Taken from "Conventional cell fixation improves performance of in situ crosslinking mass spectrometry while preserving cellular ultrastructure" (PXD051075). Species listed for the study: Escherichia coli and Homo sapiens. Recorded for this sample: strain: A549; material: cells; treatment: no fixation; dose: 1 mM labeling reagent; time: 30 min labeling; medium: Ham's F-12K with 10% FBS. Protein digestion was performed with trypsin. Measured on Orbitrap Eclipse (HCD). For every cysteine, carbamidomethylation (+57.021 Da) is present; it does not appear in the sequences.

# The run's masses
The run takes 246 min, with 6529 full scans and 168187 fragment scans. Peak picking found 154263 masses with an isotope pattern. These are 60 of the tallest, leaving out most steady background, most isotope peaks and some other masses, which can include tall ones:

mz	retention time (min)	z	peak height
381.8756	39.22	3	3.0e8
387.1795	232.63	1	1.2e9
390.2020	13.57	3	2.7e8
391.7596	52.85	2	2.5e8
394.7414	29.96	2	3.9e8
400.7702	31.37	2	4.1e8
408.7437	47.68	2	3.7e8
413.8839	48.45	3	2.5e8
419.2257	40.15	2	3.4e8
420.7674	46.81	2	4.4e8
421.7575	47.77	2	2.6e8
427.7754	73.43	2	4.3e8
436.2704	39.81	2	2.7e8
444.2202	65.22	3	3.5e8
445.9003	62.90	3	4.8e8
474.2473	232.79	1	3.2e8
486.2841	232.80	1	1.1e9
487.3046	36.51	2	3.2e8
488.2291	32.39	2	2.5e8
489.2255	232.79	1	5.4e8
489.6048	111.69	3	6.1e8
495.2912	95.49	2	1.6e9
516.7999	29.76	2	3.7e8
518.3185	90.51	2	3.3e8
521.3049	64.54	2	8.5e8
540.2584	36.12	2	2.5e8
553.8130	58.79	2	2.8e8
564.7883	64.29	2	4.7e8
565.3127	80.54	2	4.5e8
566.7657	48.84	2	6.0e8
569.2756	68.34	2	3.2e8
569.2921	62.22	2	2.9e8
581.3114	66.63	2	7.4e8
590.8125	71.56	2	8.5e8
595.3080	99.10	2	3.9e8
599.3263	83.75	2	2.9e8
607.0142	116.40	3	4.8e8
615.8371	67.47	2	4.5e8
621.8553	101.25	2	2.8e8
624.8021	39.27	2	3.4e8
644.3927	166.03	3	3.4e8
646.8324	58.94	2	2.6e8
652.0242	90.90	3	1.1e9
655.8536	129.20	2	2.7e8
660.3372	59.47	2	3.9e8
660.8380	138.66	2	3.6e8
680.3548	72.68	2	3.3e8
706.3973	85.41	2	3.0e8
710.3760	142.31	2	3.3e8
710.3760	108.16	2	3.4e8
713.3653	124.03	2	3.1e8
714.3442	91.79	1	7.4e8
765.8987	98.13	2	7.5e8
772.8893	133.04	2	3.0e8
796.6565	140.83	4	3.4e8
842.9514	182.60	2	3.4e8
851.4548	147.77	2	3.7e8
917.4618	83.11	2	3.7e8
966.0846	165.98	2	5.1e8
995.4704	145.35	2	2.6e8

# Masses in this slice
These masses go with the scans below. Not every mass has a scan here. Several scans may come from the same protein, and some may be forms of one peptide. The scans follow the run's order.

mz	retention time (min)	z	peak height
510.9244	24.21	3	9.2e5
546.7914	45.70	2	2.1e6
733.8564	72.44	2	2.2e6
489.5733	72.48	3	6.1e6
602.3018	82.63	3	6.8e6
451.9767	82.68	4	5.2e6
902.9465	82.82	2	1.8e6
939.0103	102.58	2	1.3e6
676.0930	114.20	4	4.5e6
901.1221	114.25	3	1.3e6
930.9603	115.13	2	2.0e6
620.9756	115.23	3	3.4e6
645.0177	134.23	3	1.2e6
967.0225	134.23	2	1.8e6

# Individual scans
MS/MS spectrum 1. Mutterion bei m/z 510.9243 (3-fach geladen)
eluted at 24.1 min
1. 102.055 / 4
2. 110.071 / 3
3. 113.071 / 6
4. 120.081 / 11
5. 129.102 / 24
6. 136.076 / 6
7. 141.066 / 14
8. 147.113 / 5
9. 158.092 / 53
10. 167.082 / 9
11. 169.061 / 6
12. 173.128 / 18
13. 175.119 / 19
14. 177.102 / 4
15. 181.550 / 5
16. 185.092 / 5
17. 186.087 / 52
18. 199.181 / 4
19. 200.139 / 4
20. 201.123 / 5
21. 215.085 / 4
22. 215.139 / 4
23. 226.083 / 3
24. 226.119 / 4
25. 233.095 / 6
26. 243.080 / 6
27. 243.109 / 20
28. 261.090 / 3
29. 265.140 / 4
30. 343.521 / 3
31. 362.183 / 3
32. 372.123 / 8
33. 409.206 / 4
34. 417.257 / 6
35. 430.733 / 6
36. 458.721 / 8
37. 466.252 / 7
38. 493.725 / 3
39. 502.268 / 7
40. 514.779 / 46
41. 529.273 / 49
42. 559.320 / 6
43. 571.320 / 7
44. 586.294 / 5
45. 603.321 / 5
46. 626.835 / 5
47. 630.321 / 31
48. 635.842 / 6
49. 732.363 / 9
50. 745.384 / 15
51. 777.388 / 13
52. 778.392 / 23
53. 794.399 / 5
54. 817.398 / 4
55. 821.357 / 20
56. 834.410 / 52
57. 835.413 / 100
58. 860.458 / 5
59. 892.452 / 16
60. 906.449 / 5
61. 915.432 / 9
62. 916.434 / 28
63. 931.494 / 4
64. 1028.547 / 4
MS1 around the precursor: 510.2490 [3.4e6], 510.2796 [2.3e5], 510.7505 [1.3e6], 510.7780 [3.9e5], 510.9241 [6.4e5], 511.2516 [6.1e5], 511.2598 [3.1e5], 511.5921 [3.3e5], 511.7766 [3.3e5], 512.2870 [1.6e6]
Fragment ions:
y1 175.119
y3 417.257
y5 603.321
y6 732.363
y7 860.458
y7 2+ 430.733
y8 931.494
y8 2+ 466.252
y9 1028.547
y9 2+ 514.779
y10 2+ 571.320
y11 2+ 635.842
b2 261.090
y1-NH3 158.092
y5-NH3 586.294
y11-H2O 2+ 626.835
b2-H2O 243.080
b3-H2O 372.123
a1 102.055
a2 233.095
Match: EMELPAKEADKNR
Match confidence: very high, 99%
Protein: Plectin (PLEC, Q15149)
Probable co-eluting peptide: NAGFTPQER, charge 2, m/z 510.25; its peaks: b2 186.087, b3 243.109, y4 529.273, y5 630.321, y6 777.388, y7 834.410

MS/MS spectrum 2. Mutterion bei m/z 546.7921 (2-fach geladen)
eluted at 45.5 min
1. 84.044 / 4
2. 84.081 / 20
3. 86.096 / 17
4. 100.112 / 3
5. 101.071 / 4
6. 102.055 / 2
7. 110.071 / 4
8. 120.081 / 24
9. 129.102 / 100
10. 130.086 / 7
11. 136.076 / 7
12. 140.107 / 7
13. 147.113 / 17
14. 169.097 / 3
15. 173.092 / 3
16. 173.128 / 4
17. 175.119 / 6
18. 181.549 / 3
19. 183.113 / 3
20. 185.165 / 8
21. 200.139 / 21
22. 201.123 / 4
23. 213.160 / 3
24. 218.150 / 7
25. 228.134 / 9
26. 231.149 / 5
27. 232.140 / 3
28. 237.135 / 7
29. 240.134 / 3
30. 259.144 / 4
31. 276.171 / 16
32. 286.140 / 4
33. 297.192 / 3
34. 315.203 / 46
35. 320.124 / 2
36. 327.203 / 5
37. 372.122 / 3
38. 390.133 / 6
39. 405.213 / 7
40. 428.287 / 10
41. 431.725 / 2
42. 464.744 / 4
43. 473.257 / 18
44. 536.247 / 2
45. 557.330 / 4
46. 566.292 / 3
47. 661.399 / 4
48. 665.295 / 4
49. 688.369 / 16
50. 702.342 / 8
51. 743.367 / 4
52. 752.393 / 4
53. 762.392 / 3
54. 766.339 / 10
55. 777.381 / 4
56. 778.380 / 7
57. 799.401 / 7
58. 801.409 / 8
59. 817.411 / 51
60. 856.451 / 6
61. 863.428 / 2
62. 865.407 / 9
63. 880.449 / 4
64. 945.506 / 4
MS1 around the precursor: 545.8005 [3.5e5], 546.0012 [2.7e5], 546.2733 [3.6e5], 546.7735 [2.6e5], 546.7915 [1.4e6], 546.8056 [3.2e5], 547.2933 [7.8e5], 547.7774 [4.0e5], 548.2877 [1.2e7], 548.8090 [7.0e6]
Fragment ions:
y1 147.113
y2 218.150
y3 315.203
y4 428.287
y5 557.330
y6 688.369
y7 817.411
y8 945.506
y8 2+ 473.257
b2 276.171
b3 405.213
b5 665.295
b6 778.380
y1-H2O 129.102
y1-NH3 130.086
y2-H2O 200.139
y2-NH3 201.123
y3-H2O 297.192
y7-H2O 799.401
y8-NH3 2+ 464.744
b2-NH3 259.144
internal-PA 169.097
internal-EME-H2O 372.122
internal-EME 390.133
immonium E-H2O 84.044
immonium K-NH3 84.081
immonium L/I 86.096
immonium E 102.055
immonium F 120.081
Match: FKEMELPAK
Match confidence: very high, 99%
Protein: Plectin (PLEC, Q15149)
Probable co-eluting peptide: NLVTEDVM(+15.99)R, charge 2, m/z 546.77; its peaks: y1 175.119, b2 228.134, b3 327.203, y4 536.247, y6 766.339, y7 865.407

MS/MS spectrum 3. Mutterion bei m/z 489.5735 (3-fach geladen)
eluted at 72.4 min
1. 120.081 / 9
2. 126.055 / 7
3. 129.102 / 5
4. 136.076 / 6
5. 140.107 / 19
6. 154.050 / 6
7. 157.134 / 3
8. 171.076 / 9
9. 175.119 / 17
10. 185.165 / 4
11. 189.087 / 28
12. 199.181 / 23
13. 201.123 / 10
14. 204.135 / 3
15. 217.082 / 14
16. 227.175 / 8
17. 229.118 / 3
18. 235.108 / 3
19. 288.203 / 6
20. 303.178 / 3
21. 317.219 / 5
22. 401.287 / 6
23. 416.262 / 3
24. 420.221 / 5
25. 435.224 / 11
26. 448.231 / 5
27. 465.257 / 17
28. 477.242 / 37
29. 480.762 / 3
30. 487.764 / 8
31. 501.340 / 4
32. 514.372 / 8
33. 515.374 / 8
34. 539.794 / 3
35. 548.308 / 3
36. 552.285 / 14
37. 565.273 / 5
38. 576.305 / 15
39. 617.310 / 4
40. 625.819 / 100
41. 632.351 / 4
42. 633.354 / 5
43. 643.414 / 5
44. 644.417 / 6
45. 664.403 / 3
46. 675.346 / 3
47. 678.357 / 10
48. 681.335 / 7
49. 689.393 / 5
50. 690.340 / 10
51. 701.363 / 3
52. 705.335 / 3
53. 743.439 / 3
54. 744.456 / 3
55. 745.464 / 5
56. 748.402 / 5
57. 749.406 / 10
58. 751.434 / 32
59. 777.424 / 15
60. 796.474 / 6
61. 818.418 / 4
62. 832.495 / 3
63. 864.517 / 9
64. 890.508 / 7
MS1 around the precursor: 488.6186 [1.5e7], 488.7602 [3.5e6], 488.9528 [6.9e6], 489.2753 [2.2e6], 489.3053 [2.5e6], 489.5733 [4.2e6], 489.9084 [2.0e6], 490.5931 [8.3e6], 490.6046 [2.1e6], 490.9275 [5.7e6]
Fragment ions:
y1 175.119
y2 303.178
y3 416.262
y5 705.335
y6 818.418
y7 2+ 487.764
y8 2+ 552.285
y9 2+ 625.819
y10 2+ 690.340
b2 217.082
y9-NH3 2+ 617.310
y10-H2O 2+ 681.335
a2 189.087
immonium F 120.081
Match: SEFERLECLQR
Match confidence: very high, 99%
Protein: Plectin (PLEC, Q15149)

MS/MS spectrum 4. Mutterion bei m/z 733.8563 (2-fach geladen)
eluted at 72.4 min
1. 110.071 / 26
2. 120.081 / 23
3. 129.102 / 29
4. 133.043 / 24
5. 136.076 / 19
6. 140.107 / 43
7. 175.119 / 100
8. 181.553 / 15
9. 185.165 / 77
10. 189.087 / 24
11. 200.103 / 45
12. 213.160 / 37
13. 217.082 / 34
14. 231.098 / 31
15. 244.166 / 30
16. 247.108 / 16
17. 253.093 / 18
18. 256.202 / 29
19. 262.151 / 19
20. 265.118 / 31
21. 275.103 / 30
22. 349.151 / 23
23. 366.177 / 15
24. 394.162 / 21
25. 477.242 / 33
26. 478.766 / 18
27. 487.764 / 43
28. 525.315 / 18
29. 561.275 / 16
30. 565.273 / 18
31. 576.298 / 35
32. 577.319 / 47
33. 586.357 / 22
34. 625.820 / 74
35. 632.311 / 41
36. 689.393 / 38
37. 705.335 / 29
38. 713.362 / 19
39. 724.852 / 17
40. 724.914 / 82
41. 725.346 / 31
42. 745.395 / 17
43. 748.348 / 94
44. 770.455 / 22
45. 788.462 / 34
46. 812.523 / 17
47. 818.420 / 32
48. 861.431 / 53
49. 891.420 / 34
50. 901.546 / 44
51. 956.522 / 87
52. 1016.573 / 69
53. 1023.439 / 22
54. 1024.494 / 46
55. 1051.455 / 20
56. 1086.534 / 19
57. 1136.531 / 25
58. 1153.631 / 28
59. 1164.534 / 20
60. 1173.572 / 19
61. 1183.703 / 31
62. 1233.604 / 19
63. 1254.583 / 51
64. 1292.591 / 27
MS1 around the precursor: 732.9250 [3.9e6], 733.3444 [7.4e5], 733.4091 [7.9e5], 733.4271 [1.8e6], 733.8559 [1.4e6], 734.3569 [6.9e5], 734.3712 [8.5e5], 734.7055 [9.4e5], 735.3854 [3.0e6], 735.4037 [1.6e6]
Same neutral mass as scan 3, at another charge and at about the same time. The peaks in common include scan 3's b2, y1, y5, y6, y7 2+ and y9 2+.
Fragment ions:
y1 175.119
y4 576.298
y5 705.335
y6 818.420
y7 2+ 487.764
y9 2+ 625.820
b2 217.082
b7 891.420
b8 1051.455
b9 1164.534
b10 1292.591
y8-NH3 1086.534
y9-NH3 1233.604
a2 189.087
precursor-H2O 2+ 724.852
precursor-NH3 2+ 725.346
immonium F 120.081
immonium C(cam) 133.043
Match: SEFERLECLQR
Match confidence: very high, 99%
Protein: Plectin (PLEC, Q15149)

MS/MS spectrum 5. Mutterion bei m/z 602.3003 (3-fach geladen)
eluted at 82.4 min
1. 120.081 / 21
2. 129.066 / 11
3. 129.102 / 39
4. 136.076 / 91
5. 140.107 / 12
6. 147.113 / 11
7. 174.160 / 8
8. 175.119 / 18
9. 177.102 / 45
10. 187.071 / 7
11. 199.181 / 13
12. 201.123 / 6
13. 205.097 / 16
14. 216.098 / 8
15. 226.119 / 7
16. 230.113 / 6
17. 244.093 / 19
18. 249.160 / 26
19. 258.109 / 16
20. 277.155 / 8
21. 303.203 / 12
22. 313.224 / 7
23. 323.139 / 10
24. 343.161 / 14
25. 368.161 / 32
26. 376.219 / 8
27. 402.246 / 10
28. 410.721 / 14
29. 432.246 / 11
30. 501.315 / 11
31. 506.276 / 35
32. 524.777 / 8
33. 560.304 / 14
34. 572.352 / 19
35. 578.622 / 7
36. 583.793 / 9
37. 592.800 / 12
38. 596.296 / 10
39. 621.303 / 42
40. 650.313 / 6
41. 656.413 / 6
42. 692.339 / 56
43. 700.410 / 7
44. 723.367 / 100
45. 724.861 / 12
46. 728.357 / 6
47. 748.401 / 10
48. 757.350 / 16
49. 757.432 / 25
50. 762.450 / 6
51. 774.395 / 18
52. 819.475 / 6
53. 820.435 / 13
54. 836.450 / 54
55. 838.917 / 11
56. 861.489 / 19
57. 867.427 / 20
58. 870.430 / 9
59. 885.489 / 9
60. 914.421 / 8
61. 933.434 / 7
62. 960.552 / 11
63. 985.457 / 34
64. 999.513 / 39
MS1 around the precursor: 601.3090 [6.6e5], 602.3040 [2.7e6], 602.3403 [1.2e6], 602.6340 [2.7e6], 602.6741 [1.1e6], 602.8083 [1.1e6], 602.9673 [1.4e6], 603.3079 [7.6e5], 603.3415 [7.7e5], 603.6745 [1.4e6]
Fragment ions:
y1 175.119
y4 506.276
y5 621.303
y6 692.339
y7 820.435
y7 2+ 410.721
y9 2+ 524.777
y12 2+ 724.861
y13 2+ 774.395
y14 2+ 838.917
y15 2+ 867.427
y15 3+ 578.622
b2 129.066
b3 258.109
b7 757.350
b8 870.430
b9 985.457
b11 2+ 592.800
b12 2+ 650.313
b11-H2O 2+ 583.793
a3 230.113
precursor-H2O 3+ 596.296
Match: AGEVERDLDKADSMIR
Match confidence: very high, 99%
Protein: Plectin (PLEC, Q15149)
Probable co-eluting peptide: GFYIYQEGVK, charge 2, m/z 602.31; its peaks: y1 147.113, b2 205.097, y3 303.203, b3 368.161, y4 432.246, y5 560.304, y6 723.367, y7 836.450, y8 999.513

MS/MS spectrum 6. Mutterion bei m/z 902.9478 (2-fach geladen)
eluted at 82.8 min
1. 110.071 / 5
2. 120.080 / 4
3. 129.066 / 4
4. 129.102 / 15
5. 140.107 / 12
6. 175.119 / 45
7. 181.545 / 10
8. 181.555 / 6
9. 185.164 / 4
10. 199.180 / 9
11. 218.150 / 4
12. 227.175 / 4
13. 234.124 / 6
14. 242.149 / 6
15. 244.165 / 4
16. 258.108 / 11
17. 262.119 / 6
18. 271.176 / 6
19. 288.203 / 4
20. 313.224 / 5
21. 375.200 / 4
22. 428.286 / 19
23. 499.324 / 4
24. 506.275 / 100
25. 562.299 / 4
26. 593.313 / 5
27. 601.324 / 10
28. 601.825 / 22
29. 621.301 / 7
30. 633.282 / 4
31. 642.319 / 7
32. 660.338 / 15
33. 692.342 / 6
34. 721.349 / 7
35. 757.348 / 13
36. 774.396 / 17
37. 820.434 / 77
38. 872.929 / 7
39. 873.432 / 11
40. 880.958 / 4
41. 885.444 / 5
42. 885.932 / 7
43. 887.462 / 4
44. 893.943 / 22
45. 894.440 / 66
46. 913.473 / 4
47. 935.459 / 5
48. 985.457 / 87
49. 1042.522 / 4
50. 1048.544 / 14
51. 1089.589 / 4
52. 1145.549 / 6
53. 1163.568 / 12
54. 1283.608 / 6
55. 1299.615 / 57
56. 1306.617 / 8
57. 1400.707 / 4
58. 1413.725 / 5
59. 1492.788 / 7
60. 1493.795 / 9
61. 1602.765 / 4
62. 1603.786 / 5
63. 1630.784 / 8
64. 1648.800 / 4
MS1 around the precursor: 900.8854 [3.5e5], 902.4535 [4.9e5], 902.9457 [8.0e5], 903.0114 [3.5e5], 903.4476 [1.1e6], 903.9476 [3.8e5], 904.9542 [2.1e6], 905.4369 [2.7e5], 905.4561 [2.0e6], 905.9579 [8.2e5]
Same neutral mass as scan 5, in a different charge state and at about the same time. The peaks in common include scan 5's b7, b9, y1, y4, y5, y6, y7 and y13 2+.
Fragment ions:
y1 175.119
y2 288.203
y4 506.275
y5 621.301
y6 692.342
y7 820.434
y8 935.459
y9 1048.544
y10 1163.568
y11 2+ 660.338
y13 2+ 774.396
b2 129.066
b3 258.108
b6 642.319
b7 757.348
b9 985.457
b12 1299.615
b15 1630.784
y2-NH3 271.176
precursor-H2O 2+ 893.943
precursor-NH3 2+ 894.440
Match: AGEVERDLDKADSMIR
Match confidence: very high, 99%
Protein: Plectin (PLEC, Q15149)

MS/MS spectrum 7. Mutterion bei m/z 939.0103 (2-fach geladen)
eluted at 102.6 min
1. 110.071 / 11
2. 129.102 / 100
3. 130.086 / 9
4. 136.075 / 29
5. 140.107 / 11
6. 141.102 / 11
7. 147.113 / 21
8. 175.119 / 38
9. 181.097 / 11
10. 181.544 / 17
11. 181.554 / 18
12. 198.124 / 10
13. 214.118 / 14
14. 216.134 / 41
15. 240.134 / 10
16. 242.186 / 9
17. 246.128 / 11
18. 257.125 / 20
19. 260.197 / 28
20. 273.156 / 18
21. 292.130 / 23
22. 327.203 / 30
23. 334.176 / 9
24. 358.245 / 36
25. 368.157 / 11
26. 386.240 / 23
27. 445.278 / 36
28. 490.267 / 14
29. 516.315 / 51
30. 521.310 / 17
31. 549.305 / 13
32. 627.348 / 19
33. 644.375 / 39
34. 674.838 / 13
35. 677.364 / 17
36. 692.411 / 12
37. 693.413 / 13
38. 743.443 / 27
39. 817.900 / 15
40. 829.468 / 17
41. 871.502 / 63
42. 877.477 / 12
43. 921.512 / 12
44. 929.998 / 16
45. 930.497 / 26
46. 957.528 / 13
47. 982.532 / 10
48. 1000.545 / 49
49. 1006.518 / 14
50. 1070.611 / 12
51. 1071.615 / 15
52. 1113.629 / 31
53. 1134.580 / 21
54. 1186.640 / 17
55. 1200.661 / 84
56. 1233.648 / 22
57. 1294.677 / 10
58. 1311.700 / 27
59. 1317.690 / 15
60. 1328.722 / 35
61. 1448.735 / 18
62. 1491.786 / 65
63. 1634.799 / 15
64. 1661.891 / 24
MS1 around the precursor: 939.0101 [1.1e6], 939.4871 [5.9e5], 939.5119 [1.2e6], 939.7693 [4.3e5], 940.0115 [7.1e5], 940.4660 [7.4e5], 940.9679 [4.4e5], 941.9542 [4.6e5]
Fragment ions:
y1 147.113
y2 260.197
y4 445.278
y5 516.315
y6 644.375
y7 743.443
y9 871.502
y10 1000.545
y11 1113.629
y12 1200.661
y13 1328.722
y14 1491.786
y16 1661.891
b2 216.134
b3 273.156
b4 386.240
b5 549.305
b6 677.364
b8 877.477
b9 1006.518
b11 1134.580
b12 1233.648
y1-H2O 129.102
y1-NH3 130.086
y6-NH3 627.348
y10-H2O 982.532
y13-NH3 1311.700
b2-H2O 198.124
a4 358.245
a5 521.310
precursor-H2O 2+ 929.998
precursor-NH3 2+ 930.497
internal-QAG 257.125
internal-YQ 292.130
internal-GIY 334.176
immonium Y 136.075
Match: SKGIYQSLEGAVQAGQLK
Match confidence: very high, 99%
Protein: Plectin (PLEC, Q15149)
Probable co-eluting peptide: LKGEMMDLQHGSLFLR, charge 2, m/z 937.99; its peaks: y1 175.119, b2 242.186, y6 692.411, y7 829.468, y8 957.528, y9 1070.611

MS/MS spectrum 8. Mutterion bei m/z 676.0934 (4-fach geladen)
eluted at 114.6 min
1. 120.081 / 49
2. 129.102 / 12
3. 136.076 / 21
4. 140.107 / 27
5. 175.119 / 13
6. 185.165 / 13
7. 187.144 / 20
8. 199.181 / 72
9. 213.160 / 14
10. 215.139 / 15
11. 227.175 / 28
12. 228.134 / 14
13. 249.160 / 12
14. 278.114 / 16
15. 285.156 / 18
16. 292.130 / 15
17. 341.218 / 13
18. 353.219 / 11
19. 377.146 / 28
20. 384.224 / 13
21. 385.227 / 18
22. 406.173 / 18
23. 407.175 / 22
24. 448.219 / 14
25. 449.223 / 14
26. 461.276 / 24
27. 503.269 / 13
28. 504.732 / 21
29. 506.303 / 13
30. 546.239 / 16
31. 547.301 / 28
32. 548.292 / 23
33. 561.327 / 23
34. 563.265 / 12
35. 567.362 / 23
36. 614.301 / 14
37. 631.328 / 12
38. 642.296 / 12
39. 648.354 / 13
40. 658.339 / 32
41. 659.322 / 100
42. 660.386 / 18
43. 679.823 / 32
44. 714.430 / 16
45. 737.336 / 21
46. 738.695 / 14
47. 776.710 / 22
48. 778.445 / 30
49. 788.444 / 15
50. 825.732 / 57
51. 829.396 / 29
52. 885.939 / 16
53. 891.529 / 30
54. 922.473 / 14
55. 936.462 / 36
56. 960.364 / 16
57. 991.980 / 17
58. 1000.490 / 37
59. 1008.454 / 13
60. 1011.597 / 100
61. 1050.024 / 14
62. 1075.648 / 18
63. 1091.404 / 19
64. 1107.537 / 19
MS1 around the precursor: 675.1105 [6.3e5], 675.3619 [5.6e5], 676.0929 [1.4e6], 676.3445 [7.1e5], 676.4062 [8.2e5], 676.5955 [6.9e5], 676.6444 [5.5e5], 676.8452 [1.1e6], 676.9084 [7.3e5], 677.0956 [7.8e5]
Fragment ions:
y1 175.119
y8 1008.454
y8 2+ 504.732
y11 2+ 679.823
y12 2+ 737.336
y13 2+ 829.396
y14 2+ 885.939
y15 2+ 936.462
y16 2+ 1000.490
y17 2+ 1050.024
y18 2+ 1107.537
y18 3+ 738.695
y19 3+ 776.710
y20 3+ 825.732
b2 227.175
y16-NH3 2+ 991.980
a2 199.181
internal-FND 377.146
immonium F 120.081
immonium Y 136.076
Match: LLFNDVQTLK(+56.03)DGRHPQGEQMYR
Match confidence: high, 90%
Protein: Plectin (PLEC, Q15149)

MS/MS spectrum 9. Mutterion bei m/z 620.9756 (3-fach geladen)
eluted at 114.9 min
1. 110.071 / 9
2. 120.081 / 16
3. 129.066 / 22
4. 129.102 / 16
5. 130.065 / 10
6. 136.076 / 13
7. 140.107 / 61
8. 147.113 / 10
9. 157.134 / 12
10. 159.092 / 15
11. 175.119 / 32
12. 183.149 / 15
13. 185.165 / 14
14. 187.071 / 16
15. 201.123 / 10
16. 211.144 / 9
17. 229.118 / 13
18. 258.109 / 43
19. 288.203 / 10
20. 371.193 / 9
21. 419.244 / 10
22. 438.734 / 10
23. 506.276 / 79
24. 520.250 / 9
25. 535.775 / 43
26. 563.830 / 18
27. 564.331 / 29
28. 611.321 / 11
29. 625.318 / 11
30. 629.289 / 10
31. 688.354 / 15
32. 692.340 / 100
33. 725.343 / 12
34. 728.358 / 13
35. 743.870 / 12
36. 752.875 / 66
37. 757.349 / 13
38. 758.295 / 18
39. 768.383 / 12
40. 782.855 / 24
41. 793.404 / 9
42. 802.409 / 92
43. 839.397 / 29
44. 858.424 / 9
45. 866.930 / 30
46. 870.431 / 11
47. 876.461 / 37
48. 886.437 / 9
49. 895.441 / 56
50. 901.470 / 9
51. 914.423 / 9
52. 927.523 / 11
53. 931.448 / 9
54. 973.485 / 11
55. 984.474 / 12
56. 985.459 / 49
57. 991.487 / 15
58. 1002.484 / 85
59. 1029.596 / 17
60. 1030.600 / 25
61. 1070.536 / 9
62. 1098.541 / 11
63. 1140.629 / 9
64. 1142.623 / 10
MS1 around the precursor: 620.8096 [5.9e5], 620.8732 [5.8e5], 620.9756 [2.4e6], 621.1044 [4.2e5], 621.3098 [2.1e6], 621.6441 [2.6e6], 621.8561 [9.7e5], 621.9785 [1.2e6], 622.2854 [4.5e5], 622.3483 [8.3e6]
Relative to scan 6, the neutral mass is about 56.02 Da heavier. Shared peaks include that scan's b2, b3, b7, b9, y1, y2, y4 and y6. Shifted by that mass, divided by the ion's charge: scan 6's y7 to 876.461, y8 to 991.487, y11 2+ to 688.354, y13 2+ to 802.409.
Fragment ions:
y1 175.119
y2 288.203
y3 419.244
y4 506.276
y6 692.340
y7 876.461
y7 2+ 438.734
y8 991.487
y11 2+ 688.354
y12 2+ 752.875
y13 2+ 802.409
y14 2+ 866.930
y15 2+ 895.441
b2 129.066
b3 258.109
b7 757.349
b8 870.431
b9 985.459
y8-H2O 973.485
y12-H2O 2+ 743.870
y13-H2O 2+ 793.404
y14-NH3 2+ 858.424
y15-H2O 2+ 886.437
internal-GE 187.071
internal-EV-CO 201.123
internal-EV 229.118
internal-DK(+56.03)A 371.193
Match: AGEVERDLDK(+56.03)ADSMIR
Match confidence: high, 90%
Protein: Plectin (PLEC, Q15149)

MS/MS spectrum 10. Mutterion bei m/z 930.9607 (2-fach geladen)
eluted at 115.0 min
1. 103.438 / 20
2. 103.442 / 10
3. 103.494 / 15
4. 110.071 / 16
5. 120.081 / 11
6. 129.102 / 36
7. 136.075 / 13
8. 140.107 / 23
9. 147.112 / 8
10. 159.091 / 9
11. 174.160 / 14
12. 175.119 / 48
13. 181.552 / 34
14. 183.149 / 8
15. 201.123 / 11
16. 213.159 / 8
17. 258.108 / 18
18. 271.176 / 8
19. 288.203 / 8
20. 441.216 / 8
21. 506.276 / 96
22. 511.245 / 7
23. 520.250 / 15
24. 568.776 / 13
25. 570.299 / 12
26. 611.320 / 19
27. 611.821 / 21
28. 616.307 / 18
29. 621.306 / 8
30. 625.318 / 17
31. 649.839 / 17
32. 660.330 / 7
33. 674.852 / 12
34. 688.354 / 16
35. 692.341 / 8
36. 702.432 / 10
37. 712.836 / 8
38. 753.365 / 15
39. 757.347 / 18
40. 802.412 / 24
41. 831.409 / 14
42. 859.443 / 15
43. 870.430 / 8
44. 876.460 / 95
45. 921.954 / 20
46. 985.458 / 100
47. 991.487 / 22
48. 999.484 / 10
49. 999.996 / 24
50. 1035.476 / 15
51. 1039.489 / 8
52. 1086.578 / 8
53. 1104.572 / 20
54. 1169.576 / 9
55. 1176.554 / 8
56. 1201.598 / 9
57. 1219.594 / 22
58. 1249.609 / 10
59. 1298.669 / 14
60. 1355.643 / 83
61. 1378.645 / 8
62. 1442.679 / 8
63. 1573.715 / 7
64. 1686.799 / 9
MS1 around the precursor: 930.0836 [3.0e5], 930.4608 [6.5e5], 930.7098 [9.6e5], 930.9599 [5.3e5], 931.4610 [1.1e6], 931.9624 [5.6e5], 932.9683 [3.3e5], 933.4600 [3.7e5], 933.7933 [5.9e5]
The same neutral mass as scan 9, at another charge and at about the same time. Shared peaks include scan 9's y1, y2, y4, y6, y7, y8, y11 2+ and y13 2+.
Fragment ions:
y1 175.119
y2 288.203
y4 506.276
y5 621.306
y6 692.341
y7 876.460
y8 991.487
y9 1104.572
y10 1219.594
y11 2+ 688.354
y13 2+ 802.412
b3 258.108
b7 757.347
b8 870.430
b9 985.458
b10 1169.576
b12 1355.643
b13 1442.679
b14 1573.715
b15 1686.799
y2-NH3 271.176
y10-H2O 1201.598
b13-H2O 2+ 712.836
precursor-H2O 2+ 921.954
Match: AGEVERDLDK(+56.03)ADSMIR
Match confidence: high, 90%
Protein: Plectin (PLEC, Q15149)

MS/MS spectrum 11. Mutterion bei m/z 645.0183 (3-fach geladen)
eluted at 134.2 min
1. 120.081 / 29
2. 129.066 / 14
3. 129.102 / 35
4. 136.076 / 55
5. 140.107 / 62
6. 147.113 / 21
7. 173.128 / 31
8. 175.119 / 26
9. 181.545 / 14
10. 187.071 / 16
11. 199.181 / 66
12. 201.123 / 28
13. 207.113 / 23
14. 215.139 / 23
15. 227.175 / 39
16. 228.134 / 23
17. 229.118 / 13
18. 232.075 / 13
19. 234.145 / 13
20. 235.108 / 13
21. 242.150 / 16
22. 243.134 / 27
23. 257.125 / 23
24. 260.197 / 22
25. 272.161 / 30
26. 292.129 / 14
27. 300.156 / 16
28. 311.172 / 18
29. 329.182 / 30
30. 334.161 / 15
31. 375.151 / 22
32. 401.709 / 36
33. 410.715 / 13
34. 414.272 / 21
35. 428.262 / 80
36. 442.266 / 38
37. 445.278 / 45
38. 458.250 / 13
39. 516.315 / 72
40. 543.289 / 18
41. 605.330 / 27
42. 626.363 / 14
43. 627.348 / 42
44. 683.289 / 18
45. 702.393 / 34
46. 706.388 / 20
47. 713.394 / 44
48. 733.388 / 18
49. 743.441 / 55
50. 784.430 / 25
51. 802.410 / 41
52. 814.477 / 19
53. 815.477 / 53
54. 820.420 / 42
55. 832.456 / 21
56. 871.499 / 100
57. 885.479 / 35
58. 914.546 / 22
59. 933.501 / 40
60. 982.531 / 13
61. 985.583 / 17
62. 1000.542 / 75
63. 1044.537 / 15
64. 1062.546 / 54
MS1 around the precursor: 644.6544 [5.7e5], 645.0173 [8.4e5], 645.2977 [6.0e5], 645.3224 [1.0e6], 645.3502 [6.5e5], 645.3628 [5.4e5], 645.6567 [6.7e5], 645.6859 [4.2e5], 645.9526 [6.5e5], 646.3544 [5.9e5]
Against scan 7, the neutral mass is about 56.03 Da heavier. Recurring here: scan 7's y1, y2, y4, y5, y7, y9 and y10. Moved by the same mass: scan 7's b2 to 272.161, b3 to 329.182, b4 to 442.266, b5 to 605.330, b6 to 733.388.
Fragment ions:
y1 147.113
y2 260.197
y4 445.278
y5 516.315
y7 743.441
y8 814.477
y9 871.499
y10 1000.542
b2 272.161
b3 329.182
b4 442.266
b5 605.330
b6 733.388
b7 820.420
b7 2+ 410.715
b8 933.501
b9 1062.546
y1-H2O 129.102
y6-NH3 627.348
y10-H2O 982.531
b3-H2O 311.172
b7-H2O 802.410
b7-H2O 2+ 401.709
b8-H2O 2+ 458.250
b9-H2O 1044.537
a4 414.272
internal-GA 129.066
internal-SL-CO 173.128
internal-EG 187.071
internal-SL 201.123
internal-LE-CO 215.139
internal-VQ 228.134
internal-K(+56.03)G 242.150
internal-LE 243.134
internal-QAG 257.125
internal-YQ 292.129
internal-LEG 300.156
immonium Y 136.076
Match: SK(+56.03)GIYQSLEGAVQAGQLK
Match confidence: low, 60%
Close rivals: something unlisted - low, 40%
Protein: Plectin (PLEC, Q15149), if the peptide is right

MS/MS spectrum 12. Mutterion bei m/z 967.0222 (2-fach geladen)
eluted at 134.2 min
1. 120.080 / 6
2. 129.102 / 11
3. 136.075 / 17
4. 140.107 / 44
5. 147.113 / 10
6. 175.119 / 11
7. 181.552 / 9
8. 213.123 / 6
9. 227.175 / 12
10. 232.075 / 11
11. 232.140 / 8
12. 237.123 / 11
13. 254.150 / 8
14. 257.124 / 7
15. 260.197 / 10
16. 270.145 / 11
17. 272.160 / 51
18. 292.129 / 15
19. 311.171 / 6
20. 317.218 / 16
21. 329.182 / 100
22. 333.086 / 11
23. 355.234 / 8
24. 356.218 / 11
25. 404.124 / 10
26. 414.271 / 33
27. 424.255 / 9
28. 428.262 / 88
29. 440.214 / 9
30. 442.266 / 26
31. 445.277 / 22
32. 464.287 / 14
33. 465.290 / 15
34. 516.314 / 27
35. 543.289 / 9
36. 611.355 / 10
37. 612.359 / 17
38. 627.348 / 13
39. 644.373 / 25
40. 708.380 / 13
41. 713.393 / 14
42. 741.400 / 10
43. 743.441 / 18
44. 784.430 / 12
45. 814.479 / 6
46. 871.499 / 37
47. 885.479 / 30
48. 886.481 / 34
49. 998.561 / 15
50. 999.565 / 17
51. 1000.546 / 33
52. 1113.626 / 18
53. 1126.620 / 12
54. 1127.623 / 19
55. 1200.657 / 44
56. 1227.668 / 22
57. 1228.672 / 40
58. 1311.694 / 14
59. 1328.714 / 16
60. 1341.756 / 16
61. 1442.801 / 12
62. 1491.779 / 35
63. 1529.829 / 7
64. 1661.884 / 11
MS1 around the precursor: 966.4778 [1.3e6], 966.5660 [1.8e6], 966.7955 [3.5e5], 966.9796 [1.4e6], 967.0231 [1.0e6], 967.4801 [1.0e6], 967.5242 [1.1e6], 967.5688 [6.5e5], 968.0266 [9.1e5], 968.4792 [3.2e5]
Against scan 7, this peptide measures about 56.02 Da heavier. Shared peaks include that scan's y7, y9, y10, y11, y12, y13, y14 and y16. Moved by the same mass: that scan's b2 to 272.160, b3 to 329.182, b4 to 442.266.
Fragment ions:
y1 147.113
y2 260.197
y4 445.277
y5 516.314
y6 644.373
y7 743.441
y8 814.479
y9 871.499
y10 1000.546
y11 1113.626
y12 1200.657
y13 1328.714
y14 1491.779
y16 1661.884
b2 272.160
b3 329.182
b4 442.266
y1-H2O 129.102
y6-NH3 627.348
y13-NH3 1311.694
b2-H2O 254.150
b3-H2O 311.171
b4-H2O 424.255
a4 414.271
internal-QAG 257.124
internal-YQ 292.129
internal-K(+56.03)GI 355.234
immonium Y 136.075
Match: SK(+56.03)GIYQSLEGAVQAGQLK
Match confidence: high, 90%
Protein: Plectin (PLEC, Q15149)

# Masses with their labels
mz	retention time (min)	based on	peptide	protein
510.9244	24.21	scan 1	EMELPAKEADKNR	PLEC
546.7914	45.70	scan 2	FKEMELPAK	PLEC
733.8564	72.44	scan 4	SEFERLECLQR	PLEC
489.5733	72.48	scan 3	SEFERLECLQR	PLEC
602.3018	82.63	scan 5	AGEVERDLDKADSMIR	PLEC
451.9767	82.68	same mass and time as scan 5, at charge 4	AGEVERDLDKADSMIR	PLEC
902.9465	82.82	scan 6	AGEVERDLDKADSMIR	PLEC
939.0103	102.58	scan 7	SKGIYQSLEGAVQAGQLK	PLEC
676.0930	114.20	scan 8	LLFNDVQTLK(+56.03)DGRHPQGEQMYR	PLEC
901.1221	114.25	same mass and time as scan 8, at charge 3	LLFNDVQTLK(+56.03)DGRHPQGEQMYR	PLEC
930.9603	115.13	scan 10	AGEVERDLDK(+56.03)ADSMIR	PLEC
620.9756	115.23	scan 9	AGEVERDLDK(+56.03)ADSMIR	PLEC
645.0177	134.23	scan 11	SK(+56.03)GIYQSLEGAVQAGQLK (uncertain)	PLEC, if the peptide is right
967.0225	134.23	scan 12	SK(+56.03)GIYQSLEGAVQAGQLK	PLEC

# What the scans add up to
- Scans 1, 2, 3, 4, 5, 6, 7, 8, 9, 10 and 12: 6 peptides of Plectin (PLEC, Q15149). These scans cover residues 461-493, 523-533 and 572-609 of its 4684 residues. Scan 11 may belong here too.